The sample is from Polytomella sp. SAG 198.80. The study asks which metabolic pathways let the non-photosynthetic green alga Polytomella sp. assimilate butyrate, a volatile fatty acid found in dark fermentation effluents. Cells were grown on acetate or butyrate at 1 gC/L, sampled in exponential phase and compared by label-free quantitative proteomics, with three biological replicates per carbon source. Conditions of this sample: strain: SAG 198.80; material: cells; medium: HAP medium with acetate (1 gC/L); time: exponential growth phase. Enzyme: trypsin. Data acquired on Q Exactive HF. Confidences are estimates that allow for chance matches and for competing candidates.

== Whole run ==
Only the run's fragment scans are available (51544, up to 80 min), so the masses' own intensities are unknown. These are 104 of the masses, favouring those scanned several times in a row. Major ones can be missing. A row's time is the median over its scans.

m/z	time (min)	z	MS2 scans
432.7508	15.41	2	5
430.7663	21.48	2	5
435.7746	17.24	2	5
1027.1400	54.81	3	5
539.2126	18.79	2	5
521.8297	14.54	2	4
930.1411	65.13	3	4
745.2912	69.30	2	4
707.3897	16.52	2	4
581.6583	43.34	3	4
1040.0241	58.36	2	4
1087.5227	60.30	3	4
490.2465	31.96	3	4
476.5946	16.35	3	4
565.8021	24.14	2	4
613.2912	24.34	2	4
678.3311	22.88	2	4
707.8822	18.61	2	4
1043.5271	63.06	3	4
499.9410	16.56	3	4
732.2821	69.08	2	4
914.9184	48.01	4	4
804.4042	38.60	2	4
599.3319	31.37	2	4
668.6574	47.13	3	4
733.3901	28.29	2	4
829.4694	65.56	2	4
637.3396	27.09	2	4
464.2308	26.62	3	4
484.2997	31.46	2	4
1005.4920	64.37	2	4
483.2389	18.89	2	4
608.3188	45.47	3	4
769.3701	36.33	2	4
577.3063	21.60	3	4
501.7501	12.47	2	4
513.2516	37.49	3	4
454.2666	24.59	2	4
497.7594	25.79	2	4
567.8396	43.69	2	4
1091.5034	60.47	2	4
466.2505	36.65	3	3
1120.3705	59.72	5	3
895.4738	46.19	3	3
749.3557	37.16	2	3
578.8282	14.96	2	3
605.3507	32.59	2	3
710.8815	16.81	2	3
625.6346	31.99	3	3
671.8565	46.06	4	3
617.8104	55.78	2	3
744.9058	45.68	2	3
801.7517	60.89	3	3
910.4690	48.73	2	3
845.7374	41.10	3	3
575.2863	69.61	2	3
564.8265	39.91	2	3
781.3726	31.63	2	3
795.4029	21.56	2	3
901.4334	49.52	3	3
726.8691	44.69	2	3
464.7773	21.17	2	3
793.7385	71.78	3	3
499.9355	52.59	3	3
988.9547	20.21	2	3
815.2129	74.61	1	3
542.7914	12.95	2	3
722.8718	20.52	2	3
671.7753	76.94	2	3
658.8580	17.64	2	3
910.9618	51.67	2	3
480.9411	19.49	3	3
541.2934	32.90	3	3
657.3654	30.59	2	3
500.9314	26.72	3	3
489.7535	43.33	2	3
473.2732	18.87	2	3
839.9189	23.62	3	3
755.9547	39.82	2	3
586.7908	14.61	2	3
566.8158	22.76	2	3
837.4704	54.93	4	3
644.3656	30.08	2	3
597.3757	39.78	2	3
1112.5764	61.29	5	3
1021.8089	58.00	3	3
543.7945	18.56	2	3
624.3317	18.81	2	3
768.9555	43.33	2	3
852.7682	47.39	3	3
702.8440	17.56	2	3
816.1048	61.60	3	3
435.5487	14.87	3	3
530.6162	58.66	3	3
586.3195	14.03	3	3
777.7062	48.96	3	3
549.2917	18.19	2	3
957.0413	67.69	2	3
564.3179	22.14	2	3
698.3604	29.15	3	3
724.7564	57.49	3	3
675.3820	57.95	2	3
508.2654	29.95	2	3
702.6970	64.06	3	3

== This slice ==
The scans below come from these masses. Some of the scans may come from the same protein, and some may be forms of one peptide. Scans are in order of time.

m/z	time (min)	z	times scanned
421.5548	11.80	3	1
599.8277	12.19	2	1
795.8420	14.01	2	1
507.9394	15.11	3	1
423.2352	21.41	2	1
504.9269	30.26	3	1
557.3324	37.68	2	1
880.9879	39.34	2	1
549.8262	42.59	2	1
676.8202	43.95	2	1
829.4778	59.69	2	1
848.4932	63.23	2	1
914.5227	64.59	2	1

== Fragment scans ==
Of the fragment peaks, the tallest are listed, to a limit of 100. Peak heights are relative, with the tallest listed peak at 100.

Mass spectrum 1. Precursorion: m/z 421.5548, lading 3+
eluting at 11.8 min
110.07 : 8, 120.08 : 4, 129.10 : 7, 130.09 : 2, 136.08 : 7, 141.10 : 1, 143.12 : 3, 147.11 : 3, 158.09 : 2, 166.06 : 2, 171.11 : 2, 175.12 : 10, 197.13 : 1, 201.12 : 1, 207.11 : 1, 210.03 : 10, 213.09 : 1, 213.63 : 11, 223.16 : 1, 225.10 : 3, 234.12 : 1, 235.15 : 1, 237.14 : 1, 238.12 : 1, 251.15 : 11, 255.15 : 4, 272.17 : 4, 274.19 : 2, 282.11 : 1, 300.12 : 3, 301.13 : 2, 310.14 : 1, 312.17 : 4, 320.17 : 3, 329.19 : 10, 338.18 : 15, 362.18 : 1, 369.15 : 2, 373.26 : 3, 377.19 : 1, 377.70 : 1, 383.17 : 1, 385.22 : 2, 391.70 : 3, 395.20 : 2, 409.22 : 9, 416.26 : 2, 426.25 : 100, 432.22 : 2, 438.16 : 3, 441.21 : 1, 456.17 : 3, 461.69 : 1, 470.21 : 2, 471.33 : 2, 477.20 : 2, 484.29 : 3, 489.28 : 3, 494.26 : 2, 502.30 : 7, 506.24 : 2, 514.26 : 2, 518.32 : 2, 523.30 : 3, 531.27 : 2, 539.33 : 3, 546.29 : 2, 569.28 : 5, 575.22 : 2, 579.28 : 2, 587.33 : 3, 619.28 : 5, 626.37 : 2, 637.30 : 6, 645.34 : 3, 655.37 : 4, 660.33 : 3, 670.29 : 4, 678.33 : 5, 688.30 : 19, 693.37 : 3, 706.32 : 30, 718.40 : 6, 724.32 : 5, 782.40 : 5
Ranked matches:
1. IHSPDSSLPGPR (99%)
Protein: Sucrose phosphatase-like domain-containing protein (PPAR00522_LOCUS18702, A0A7S0YPN1, Polytomella parva)
Annotation: Imm-H 110.07 | y1-17 158.09 | y1 175.12 | internal-SL 201.12 | internal-PD 213.09 | y4^2 213.63 | a2 223.16 | internal-HS 225.10 | b2 251.15 | y2-17 255.15 | y2 272.17 | internal-SPD-18 282.11 | internal-SPD 300.12 | b6-18^2 310.14 | y3-17 312.17 | b3-18 320.17 | y3 329.19 | b3 338.18 | y4-17 409.22 | y4 426.25 | y5 539.33 | b6-18 619.28 | y6 626.37 | b6 637.30 | b7-18 706.32 | b7 724.32

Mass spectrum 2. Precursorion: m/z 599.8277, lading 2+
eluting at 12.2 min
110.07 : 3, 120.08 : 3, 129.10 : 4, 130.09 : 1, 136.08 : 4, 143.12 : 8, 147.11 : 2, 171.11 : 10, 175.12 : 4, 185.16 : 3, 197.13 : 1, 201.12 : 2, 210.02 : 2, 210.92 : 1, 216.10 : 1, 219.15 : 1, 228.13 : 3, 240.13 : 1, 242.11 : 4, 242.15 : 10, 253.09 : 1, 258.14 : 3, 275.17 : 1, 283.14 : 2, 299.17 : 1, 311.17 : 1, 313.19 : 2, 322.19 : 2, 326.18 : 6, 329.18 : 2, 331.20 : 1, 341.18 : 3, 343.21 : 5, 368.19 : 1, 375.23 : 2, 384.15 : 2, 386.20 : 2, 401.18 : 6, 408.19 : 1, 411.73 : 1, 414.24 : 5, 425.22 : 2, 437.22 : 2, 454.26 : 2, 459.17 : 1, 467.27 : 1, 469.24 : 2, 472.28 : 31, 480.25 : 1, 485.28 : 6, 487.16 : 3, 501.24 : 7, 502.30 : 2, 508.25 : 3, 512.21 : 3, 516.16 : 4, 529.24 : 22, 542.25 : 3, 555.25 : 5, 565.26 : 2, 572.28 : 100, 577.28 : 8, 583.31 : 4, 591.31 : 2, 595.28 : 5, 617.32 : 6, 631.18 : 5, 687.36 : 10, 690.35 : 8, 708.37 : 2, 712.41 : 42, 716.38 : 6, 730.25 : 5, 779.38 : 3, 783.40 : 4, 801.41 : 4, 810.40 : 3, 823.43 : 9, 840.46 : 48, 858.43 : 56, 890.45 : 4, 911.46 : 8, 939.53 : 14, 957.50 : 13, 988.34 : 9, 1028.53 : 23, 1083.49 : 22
Ranked matches:
1. AVAVGNSQPDLK (99%)
Protein: Sucrose phosphatase-like domain-containing protein (PPAR00522_LOCUS18702, A0A7S0YPN1, Polytomella parva)
Annotation: y1-18 129.10 | y1-17 130.09 | a2 143.12 | y1 147.11 | b2 171.11 | internal-AVG 228.13 | b3 242.15 | y3 375.23 | y4-18 454.26 | y4 472.28 | y5-17 583.31 | p-17^2 591.31 | y6 687.36 | y7-18 783.40 | y7 801.41 | y8 858.43 | y9 957.50 | y10 1028.53

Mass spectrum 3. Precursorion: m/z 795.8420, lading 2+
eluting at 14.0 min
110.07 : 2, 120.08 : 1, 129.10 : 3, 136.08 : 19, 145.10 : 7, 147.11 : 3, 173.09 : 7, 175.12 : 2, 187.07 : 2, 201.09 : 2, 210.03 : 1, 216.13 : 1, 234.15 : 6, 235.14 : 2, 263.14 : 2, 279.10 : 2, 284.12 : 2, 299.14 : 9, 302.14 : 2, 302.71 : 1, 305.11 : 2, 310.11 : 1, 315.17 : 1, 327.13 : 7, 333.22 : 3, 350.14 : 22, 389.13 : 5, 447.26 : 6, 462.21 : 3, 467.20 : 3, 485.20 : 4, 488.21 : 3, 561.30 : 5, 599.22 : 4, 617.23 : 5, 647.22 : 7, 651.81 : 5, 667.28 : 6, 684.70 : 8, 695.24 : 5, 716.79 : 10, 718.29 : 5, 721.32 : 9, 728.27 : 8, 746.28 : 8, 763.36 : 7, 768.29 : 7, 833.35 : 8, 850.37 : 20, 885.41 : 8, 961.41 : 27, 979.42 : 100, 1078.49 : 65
Ranked matches:
1. ADYYVEEC(cam)NNVSK (99%)
Protein: Mitochondrial outer membrane transport complex Sam37/metaxin N-terminal domain-containing protein (PPAR00522_LOCUS10786, A0A7S0YDQ1, Polytomella parva)
Annotation: y1-18 129.10 | Imm-Y 136.08 | y1 147.11 | b2 187.07 | y2-18 216.13 | y2 234.15 | internal-YV-28 235.14 | internal-YV 263.14 | internal-DY 279.10 | internal-YY-28 299.14 | internal-YY 327.13 | y3 333.22 | b3 350.14 | internal-C(cam)NN 389.13 | y4 447.26 | y5 561.30 | y6 721.32 | y7-17 833.35 | y7 850.37 | y8-18 961.41 | y8 979.42 | y9 1078.49

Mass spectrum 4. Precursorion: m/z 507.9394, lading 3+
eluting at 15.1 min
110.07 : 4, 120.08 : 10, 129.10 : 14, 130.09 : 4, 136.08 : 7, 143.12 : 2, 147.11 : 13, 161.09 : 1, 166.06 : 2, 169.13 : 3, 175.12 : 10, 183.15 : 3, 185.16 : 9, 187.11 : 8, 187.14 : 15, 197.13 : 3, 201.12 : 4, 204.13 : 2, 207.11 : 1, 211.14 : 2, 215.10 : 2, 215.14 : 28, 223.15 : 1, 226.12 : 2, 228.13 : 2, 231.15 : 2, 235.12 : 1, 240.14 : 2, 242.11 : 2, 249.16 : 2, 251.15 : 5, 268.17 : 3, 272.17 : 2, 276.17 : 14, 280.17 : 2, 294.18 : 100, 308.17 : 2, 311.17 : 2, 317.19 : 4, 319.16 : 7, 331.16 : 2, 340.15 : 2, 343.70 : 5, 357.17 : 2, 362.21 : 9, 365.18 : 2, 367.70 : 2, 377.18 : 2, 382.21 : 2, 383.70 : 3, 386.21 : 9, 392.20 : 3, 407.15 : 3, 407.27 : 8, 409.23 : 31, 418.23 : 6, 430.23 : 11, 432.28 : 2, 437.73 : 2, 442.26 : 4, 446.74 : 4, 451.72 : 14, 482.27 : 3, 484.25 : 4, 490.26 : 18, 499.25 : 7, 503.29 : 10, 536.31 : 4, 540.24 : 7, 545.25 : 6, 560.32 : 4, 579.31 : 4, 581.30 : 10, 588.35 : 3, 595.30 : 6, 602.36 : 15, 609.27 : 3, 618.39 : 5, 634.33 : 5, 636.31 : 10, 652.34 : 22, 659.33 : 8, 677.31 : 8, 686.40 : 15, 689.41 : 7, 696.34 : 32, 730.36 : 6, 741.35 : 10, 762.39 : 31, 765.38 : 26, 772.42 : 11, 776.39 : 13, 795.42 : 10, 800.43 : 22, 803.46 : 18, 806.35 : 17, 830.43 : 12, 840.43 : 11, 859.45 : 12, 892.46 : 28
Ranked matches:
1. TSAAVLSPVTADPHR (99%)
Protein: Sucrose phosphatase-like domain-containing protein (PPAR00522_LOCUS18702, A0A7S0YPN1, Polytomella parva)
Annotation: Imm-H 110.07 | a2 161.09 | y1 175.12 | b3-18 242.11 | b4 331.16 | y3-17 392.20 | y3 409.23 | b5 430.23 | y8-18^2 437.73 | y8^2 446.74 | y9^2 490.26 | y5 595.30 | y6 696.34 | y7 795.42 | y8 892.46

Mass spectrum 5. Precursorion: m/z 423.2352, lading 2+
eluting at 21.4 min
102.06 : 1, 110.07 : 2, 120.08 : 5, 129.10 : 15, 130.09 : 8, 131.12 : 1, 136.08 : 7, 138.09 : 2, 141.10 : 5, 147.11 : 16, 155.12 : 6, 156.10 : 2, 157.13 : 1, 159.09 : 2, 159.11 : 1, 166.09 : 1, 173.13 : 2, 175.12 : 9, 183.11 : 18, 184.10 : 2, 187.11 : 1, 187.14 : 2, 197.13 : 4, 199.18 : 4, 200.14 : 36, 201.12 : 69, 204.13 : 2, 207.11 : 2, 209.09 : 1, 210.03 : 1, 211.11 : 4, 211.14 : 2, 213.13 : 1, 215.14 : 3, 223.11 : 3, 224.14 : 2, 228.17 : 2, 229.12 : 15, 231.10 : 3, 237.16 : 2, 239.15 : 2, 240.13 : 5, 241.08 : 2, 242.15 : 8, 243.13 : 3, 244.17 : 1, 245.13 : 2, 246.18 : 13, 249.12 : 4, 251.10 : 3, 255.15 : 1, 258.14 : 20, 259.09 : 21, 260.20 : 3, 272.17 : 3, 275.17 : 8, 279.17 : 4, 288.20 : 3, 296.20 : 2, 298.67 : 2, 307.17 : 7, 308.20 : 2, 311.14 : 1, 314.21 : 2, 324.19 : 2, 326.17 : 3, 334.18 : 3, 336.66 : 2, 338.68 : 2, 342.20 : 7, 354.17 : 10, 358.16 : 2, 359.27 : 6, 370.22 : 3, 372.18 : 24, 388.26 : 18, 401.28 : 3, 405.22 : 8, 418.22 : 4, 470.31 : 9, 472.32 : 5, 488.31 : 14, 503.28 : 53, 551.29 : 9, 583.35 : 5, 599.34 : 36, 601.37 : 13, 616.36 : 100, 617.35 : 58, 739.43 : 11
Ranked matches:
1. VEEEVIK (80%)
2. EEVEVLK (15%)
The evidence is split between these peptides.
Protein: Uncharacterized protein (PPAR00522_LOCUS7704, A0A7S0YDZ9, Polytomella parva), if the peptide is right
Annotation for the first candidate: Imm-E 102.06 | y1-18 129.10 | y1-17 130.09 | y1 147.11 | a2 201.12 | b2-18 211.11 | b2 229.12 | y2 260.20 | internal-EVI-18 324.19 | internal-EVI 342.20 | b3 358.16 | y3 359.27 | y4 488.31 | y5-18 599.34 | y5 617.35

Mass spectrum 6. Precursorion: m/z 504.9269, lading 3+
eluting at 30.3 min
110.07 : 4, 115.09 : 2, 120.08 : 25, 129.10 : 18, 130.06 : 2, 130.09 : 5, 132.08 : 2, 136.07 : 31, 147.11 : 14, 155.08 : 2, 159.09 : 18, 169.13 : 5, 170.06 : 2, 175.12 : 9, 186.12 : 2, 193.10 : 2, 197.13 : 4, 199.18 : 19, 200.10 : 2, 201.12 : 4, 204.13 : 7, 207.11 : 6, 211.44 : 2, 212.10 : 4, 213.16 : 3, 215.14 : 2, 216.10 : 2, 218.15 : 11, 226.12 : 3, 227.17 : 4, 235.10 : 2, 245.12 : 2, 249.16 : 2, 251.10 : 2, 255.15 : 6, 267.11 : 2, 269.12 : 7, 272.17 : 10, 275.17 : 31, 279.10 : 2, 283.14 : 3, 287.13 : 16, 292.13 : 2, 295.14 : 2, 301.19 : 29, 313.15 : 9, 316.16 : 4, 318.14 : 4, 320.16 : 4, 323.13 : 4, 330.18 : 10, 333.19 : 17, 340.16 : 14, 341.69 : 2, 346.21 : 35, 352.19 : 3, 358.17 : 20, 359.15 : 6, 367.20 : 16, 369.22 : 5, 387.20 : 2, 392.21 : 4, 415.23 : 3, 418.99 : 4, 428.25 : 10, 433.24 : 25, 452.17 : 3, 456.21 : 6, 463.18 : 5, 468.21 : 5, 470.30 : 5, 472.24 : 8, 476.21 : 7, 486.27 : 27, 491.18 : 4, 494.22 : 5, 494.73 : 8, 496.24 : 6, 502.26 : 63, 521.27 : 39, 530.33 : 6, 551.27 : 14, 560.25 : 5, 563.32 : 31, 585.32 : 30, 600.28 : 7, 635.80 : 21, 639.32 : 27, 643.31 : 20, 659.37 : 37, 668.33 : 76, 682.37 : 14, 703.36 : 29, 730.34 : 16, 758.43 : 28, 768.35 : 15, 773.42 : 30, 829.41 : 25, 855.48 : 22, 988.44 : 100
Ranked matches:
1. LLKDDPYFSTWK (95%)
Protein: SERRATE/Ars2 N-terminal domain-containing protein (PPAR00522_LOCUS17048, A0A7S0VEU5, Polytomella parva)
Annotation: Imm-F 120.08 | y1-18 129.10 | y1-17 130.09 | Imm-Y 136.07 | y1 147.11 | Imm-W 159.09 | b3-18^2 169.13 | a2 199.18 | b2 227.17 | y2-17 316.16 | y2 333.19 | b6^2 341.69 | internal-KDD 359.15 | y7-17^2 456.21 | b4 470.30 | internal-LKDD 472.24 | y4 521.27 | b5 585.32 | y5 668.33 | b6 682.37

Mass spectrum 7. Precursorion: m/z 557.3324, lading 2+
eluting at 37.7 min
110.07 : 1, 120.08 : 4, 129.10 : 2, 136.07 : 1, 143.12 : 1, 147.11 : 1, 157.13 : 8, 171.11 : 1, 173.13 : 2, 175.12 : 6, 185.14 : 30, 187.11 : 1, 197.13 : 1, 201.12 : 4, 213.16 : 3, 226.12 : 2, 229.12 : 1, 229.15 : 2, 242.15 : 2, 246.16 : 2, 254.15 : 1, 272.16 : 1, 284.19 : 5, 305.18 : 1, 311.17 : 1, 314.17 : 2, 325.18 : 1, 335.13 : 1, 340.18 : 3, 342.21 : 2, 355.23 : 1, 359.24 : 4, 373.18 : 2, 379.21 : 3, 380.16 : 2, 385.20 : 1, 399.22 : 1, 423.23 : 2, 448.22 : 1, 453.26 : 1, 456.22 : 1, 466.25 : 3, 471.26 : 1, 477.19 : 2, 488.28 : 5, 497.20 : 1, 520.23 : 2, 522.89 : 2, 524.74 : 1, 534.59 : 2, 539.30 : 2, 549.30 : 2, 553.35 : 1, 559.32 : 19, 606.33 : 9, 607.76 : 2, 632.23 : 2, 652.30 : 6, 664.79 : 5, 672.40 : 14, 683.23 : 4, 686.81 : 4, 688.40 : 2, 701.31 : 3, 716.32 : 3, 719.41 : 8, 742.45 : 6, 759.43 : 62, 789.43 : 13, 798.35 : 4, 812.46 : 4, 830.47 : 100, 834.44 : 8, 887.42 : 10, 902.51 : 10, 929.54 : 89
Ranked matches:
1. AIVASLAELAR (99%)
Protein: Aromatic amino acid beta-eliminating lyase/threonine aldolase domain-containing protein (PPAR00522_LOCUS6177, A0A7S0YAR5, Polytomella parva)
Annotation: internal-VA-28 143.12 | a2 157.13 | internal-VA 171.11 | internal-SL-28 173.13 | y1 175.12 | internal-SL 201.12 | internal-IV 213.16 | internal-ASL-18 254.15 | internal-ASL 272.16 | b3 284.19 | internal-LAE 314.17 | y3-17 342.21 | b4 355.23 | y3 359.24 | internal-AELA 385.20 | y4-17 471.26 | y4 488.28 | y5 559.32 | y6 672.40 | y7 759.43 | y8-18 812.46 | y8 830.47 | y9 929.54

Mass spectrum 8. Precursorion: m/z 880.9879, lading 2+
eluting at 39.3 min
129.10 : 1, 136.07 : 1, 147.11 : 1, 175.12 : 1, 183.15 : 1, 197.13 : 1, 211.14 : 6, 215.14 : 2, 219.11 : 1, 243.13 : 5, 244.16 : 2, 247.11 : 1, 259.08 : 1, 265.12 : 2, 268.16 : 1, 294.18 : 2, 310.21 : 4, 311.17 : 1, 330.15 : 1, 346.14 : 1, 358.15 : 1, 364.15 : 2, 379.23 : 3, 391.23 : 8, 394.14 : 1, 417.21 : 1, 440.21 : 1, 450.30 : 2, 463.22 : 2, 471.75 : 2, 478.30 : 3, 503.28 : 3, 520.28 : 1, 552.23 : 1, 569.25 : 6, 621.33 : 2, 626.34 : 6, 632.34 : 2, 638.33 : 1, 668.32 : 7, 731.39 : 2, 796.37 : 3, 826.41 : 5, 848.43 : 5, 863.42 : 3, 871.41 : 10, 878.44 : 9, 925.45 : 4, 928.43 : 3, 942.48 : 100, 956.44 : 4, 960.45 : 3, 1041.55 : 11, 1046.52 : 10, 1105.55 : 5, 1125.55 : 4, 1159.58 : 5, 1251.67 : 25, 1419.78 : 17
Ranked matches:
1. ELVPAPLVPNVEEVQK (99%)
Protein: RNA helicase (PPAR00522_LOCUS460, A0A7S0Y9D1, Polytomella parva)
Annotation: y1-18 129.10 | y1 147.11 | internal-PL-28 183.15 | internal-VP 197.13 | internal-PL 211.14 | a2 215.14 | b2 243.13 | internal-VPA 268.16 | internal-LVP 310.21 | internal-VPN 311.17 | internal-PAPL 379.23 | internal-PNVE 440.21 | y8^2 471.75 | internal-PAPLV 478.30 | y4 503.28 | internal-PNVEE 569.25 | y11^2 626.34 | internal-PNVEEV 668.32 | y6 731.39 | y8-17 925.45 | y8 942.48 | y9 1041.55 | y13 1419.78

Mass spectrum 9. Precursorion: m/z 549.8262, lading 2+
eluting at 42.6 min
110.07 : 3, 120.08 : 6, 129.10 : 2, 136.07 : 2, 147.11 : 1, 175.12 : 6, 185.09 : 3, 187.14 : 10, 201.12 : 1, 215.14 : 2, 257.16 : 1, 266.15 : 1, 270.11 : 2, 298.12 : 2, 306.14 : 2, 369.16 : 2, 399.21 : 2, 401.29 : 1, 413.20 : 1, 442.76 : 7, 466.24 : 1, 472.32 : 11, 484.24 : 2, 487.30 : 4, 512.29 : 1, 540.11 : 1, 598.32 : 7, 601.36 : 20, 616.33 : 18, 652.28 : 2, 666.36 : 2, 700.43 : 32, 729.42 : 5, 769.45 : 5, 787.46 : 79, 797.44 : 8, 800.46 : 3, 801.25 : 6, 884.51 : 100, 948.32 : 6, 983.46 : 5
Ranked matches:
1. TLPSVEALLR (99%)
Protein: Sucrose phosphatase-like domain-containing protein (PPAR00522_LOCUS18702, A0A7S0YPN1, Polytomella parva)
Annotation: y1 175.12 | internal-PS 185.09 | a2 187.14 | b2 215.14 | y3 401.29 | internal-PSVE 413.20 | y8^2 442.76 | y4 472.32 | internal-PSVEA 484.24 | y5 601.36 | y6 700.43 | y7-18 769.45 | y7 787.46 | y8 884.51

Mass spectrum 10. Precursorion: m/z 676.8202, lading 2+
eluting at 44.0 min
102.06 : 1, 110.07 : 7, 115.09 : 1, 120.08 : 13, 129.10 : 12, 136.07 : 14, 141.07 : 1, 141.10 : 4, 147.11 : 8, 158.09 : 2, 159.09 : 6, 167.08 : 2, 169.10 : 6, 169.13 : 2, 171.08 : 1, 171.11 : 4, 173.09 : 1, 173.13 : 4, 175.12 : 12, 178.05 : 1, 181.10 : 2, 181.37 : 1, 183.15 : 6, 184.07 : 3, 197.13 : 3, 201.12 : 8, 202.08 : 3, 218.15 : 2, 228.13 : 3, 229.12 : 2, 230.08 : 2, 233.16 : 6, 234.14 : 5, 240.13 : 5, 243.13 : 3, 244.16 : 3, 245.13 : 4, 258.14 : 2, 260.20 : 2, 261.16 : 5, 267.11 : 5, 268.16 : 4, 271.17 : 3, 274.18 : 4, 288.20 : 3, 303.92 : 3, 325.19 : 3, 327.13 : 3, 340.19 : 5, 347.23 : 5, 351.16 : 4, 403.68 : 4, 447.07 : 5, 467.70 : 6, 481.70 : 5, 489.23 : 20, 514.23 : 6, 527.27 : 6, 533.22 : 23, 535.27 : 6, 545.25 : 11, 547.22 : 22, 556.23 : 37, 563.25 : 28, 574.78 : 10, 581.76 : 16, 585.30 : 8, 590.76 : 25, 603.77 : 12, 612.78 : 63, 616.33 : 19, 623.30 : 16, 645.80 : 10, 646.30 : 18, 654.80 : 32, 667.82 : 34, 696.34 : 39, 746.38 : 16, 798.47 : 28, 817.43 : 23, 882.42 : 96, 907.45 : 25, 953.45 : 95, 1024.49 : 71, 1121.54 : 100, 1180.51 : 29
Ranked matches:
1. NDPAAWSTFWR at M+2 (99%)
Protein: Uncharacterized protein (PPAR00522_LOCUS10624, A0A7S0UWX3, Polytomella parva)
Annotation: Imm-F 120.08 | y1-17 158.09 | Imm-W 159.09 | y1 175.12 | a2 202.08 | b2 230.08 | internal-PAA 240.13 | b3 327.13 | y5 696.34 | y6 882.42 | y7 953.45 | y8 1024.49 | y9 1121.54

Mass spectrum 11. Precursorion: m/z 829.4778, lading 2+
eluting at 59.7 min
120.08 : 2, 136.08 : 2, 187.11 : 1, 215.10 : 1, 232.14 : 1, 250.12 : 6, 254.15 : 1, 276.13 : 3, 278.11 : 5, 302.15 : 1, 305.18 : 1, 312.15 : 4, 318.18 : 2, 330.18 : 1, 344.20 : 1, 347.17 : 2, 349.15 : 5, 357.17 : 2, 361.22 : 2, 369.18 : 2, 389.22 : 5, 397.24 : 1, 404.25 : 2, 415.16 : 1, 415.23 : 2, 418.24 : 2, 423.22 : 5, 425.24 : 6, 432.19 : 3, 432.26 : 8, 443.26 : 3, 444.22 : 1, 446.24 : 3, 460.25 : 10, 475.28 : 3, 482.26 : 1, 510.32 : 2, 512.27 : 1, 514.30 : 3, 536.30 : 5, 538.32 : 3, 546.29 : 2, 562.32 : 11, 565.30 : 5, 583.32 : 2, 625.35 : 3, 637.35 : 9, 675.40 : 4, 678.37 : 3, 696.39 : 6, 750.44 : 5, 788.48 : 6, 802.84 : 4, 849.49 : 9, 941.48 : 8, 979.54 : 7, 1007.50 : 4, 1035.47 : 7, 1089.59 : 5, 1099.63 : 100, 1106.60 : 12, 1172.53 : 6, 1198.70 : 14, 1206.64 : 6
Ranked matches:
1. AGFLAVPDVIISAVGTK (99%)
Protein: Sucrose phosphatase-like domain-containing protein (PPAR00522_LOCUS18702, A0A7S0YPN1, Polytomella parva)
Annotation: Imm-F 120.08 | internal-DV-28 187.11 | internal-DV 215.10 | b3 276.13 | y3 305.18 | internal-VPD 312.15 | internal-GFL 318.18 | a4 361.22 | b4 389.22 | y4 404.25 | internal-PDVI 425.24 | a5 432.26 | b5 460.25 | y5 475.28 | internal-PDVII 538.32 | y6 562.32 | y7 675.40 | y8 788.48 | y11 1099.63 | y12 1198.70

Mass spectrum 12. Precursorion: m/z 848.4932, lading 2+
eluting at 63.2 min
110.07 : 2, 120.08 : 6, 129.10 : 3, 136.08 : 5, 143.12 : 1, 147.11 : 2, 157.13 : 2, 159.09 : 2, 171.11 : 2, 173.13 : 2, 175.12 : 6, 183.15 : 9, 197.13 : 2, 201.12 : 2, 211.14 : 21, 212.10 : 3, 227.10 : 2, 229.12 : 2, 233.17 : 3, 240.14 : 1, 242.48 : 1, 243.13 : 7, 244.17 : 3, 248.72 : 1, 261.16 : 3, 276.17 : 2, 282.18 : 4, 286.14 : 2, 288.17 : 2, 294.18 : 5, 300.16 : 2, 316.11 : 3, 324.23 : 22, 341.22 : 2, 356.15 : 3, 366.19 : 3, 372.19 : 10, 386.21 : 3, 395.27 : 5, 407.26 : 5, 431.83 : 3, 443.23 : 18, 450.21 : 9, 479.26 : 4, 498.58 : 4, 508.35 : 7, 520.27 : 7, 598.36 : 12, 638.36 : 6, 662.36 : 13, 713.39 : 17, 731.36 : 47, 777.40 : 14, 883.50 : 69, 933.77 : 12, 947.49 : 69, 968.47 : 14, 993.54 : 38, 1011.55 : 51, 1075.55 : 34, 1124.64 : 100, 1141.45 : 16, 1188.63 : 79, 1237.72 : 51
Ranked matches:
1. AIPLILQGLDLVGM(ox)AR (99%)
Protein: RNA helicase (PPAR00522_LOCUS460, A0A7S0Y9D1, Polytomella parva)
Annotation: a2 157.13 | y1 175.12 | b3 282.18 | internal-IPL 324.23 | y4-64 386.21 | b4 395.27 | y4 450.21 | b5 508.35 | y6-64 598.36 | y6 662.36 | y7-64 713.39 | y7 777.40 | y9-64 883.50 | y9 947.49 | y10-64 1011.55 | y10 1075.55 | y11-64 1124.64 | y11 1188.63 | y12-64 1237.72

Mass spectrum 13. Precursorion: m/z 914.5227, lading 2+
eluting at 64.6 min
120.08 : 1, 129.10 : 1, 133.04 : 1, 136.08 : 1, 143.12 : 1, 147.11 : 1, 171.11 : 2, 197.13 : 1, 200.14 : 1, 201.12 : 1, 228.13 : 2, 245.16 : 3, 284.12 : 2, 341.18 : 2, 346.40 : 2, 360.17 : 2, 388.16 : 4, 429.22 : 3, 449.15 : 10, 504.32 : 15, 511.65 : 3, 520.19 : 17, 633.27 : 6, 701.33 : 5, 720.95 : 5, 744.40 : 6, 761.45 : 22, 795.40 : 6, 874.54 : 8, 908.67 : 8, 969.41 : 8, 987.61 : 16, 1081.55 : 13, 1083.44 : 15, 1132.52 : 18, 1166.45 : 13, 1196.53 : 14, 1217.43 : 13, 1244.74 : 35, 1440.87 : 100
Ranked matches:
1. GLGC(cam)PVGSILLGSLPFIK (99%)
Protein: Aromatic amino acid beta-eliminating lyase/threonine aldolase domain-containing protein (PPAR00522_LOCUS6177, A0A7S0YAR5, Polytomella parva)
Annotation: Imm-F 120.08 | y1-18 129.10 | Imm-C(cam) 133.04 | a2 143.12 | y1 147.11 | b2 171.11 | internal-PV 197.13 | a3 200.14 | internal-SI 201.12 | b3 228.13 | internal-PVGS 341.18 | a4 360.17 | b4 388.16 | y4 504.32 | y14^2 720.95 | y7 761.45 | y8 874.54 | y9 987.61 | y12 1244.74 | y14 1440.87

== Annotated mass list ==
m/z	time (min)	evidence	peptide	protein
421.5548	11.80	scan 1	IHSPDSSLPGPR	Sucrose phosphatase-like domain-containing protein (A0A7S0YPN1)
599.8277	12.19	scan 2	AVAVGNSQPDLK	Sucrose phosphatase-like domain-containing protein (A0A7S0YPN1)
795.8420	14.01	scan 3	ADYYVEEC(cam)NNVSK	Mitochondrial outer membrane transport complex Sam37/metaxin N-terminal domain-containing protein (A0A7S0YDQ1)
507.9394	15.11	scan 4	TSAAVLSPVTADPHR	Sucrose phosphatase-like domain-containing protein (A0A7S0YPN1)
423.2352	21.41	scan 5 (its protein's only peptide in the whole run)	VEEEVIK (uncertain)	Uncharacterized protein (A0A7S0YDZ9), if the peptide is right (rests on one peptide)
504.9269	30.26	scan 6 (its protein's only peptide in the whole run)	LLKDDPYFSTWK	SERRATE/Ars2 N-terminal domain-containing protein (A0A7S0VEU5) (rests on one peptide)
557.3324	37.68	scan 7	AIVASLAELAR	Aromatic amino acid beta-eliminating lyase/threonine aldolase domain-containing protein (A0A7S0YAR5)
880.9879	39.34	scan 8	ELVPAPLVPNVEEVQK	RNA helicase (A0A7S0Y9D1)
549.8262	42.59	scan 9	TLPSVEALLR	Sucrose phosphatase-like domain-containing protein (A0A7S0YPN1)
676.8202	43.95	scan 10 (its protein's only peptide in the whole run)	NDPAAWSTFWR at M+2	Uncharacterized protein (A0A7S0UWX3) (rests on one peptide)
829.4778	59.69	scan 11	AGFLAVPDVIISAVGTK	Sucrose phosphatase-like domain-containing protein (A0A7S0YPN1)
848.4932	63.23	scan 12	AIPLILQGLDLVGM(ox)AR	RNA helicase (A0A7S0Y9D1)
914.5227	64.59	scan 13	GLGC(cam)PVGSILLGSLPFIK	Aromatic amino acid beta-eliminating lyase/threonine aldolase domain-containing protein (A0A7S0YAR5)

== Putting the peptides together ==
- Scans 1, 2, 4, 9 and 11: 5 peptides of Sucrose phosphatase-like domain-containing protein (PPAR00522_LOCUS18702, A0A7S0YPN1, Polytomella parva). These scans cover residues 99-113, 227-238, 299-308, 311-327 and 472-483 of its 534 residues.
- Scans 7 and 13: 2 peptides of Aromatic amino acid beta-eliminating lyase/threonine aldolase domain-containing protein (PPAR00522_LOCUS6177, A0A7S0YAR5, Polytomella parva). These scans cover residues 206-223 and 340-350 of its 352 residues.
- Scans 8 and 12: 2 peptides of RNA helicase (PPAR00522_LOCUS460, A0A7S0Y9D1, Polytomella parva). These scans cover residues 77-92 and 413-428 of its 919 residues.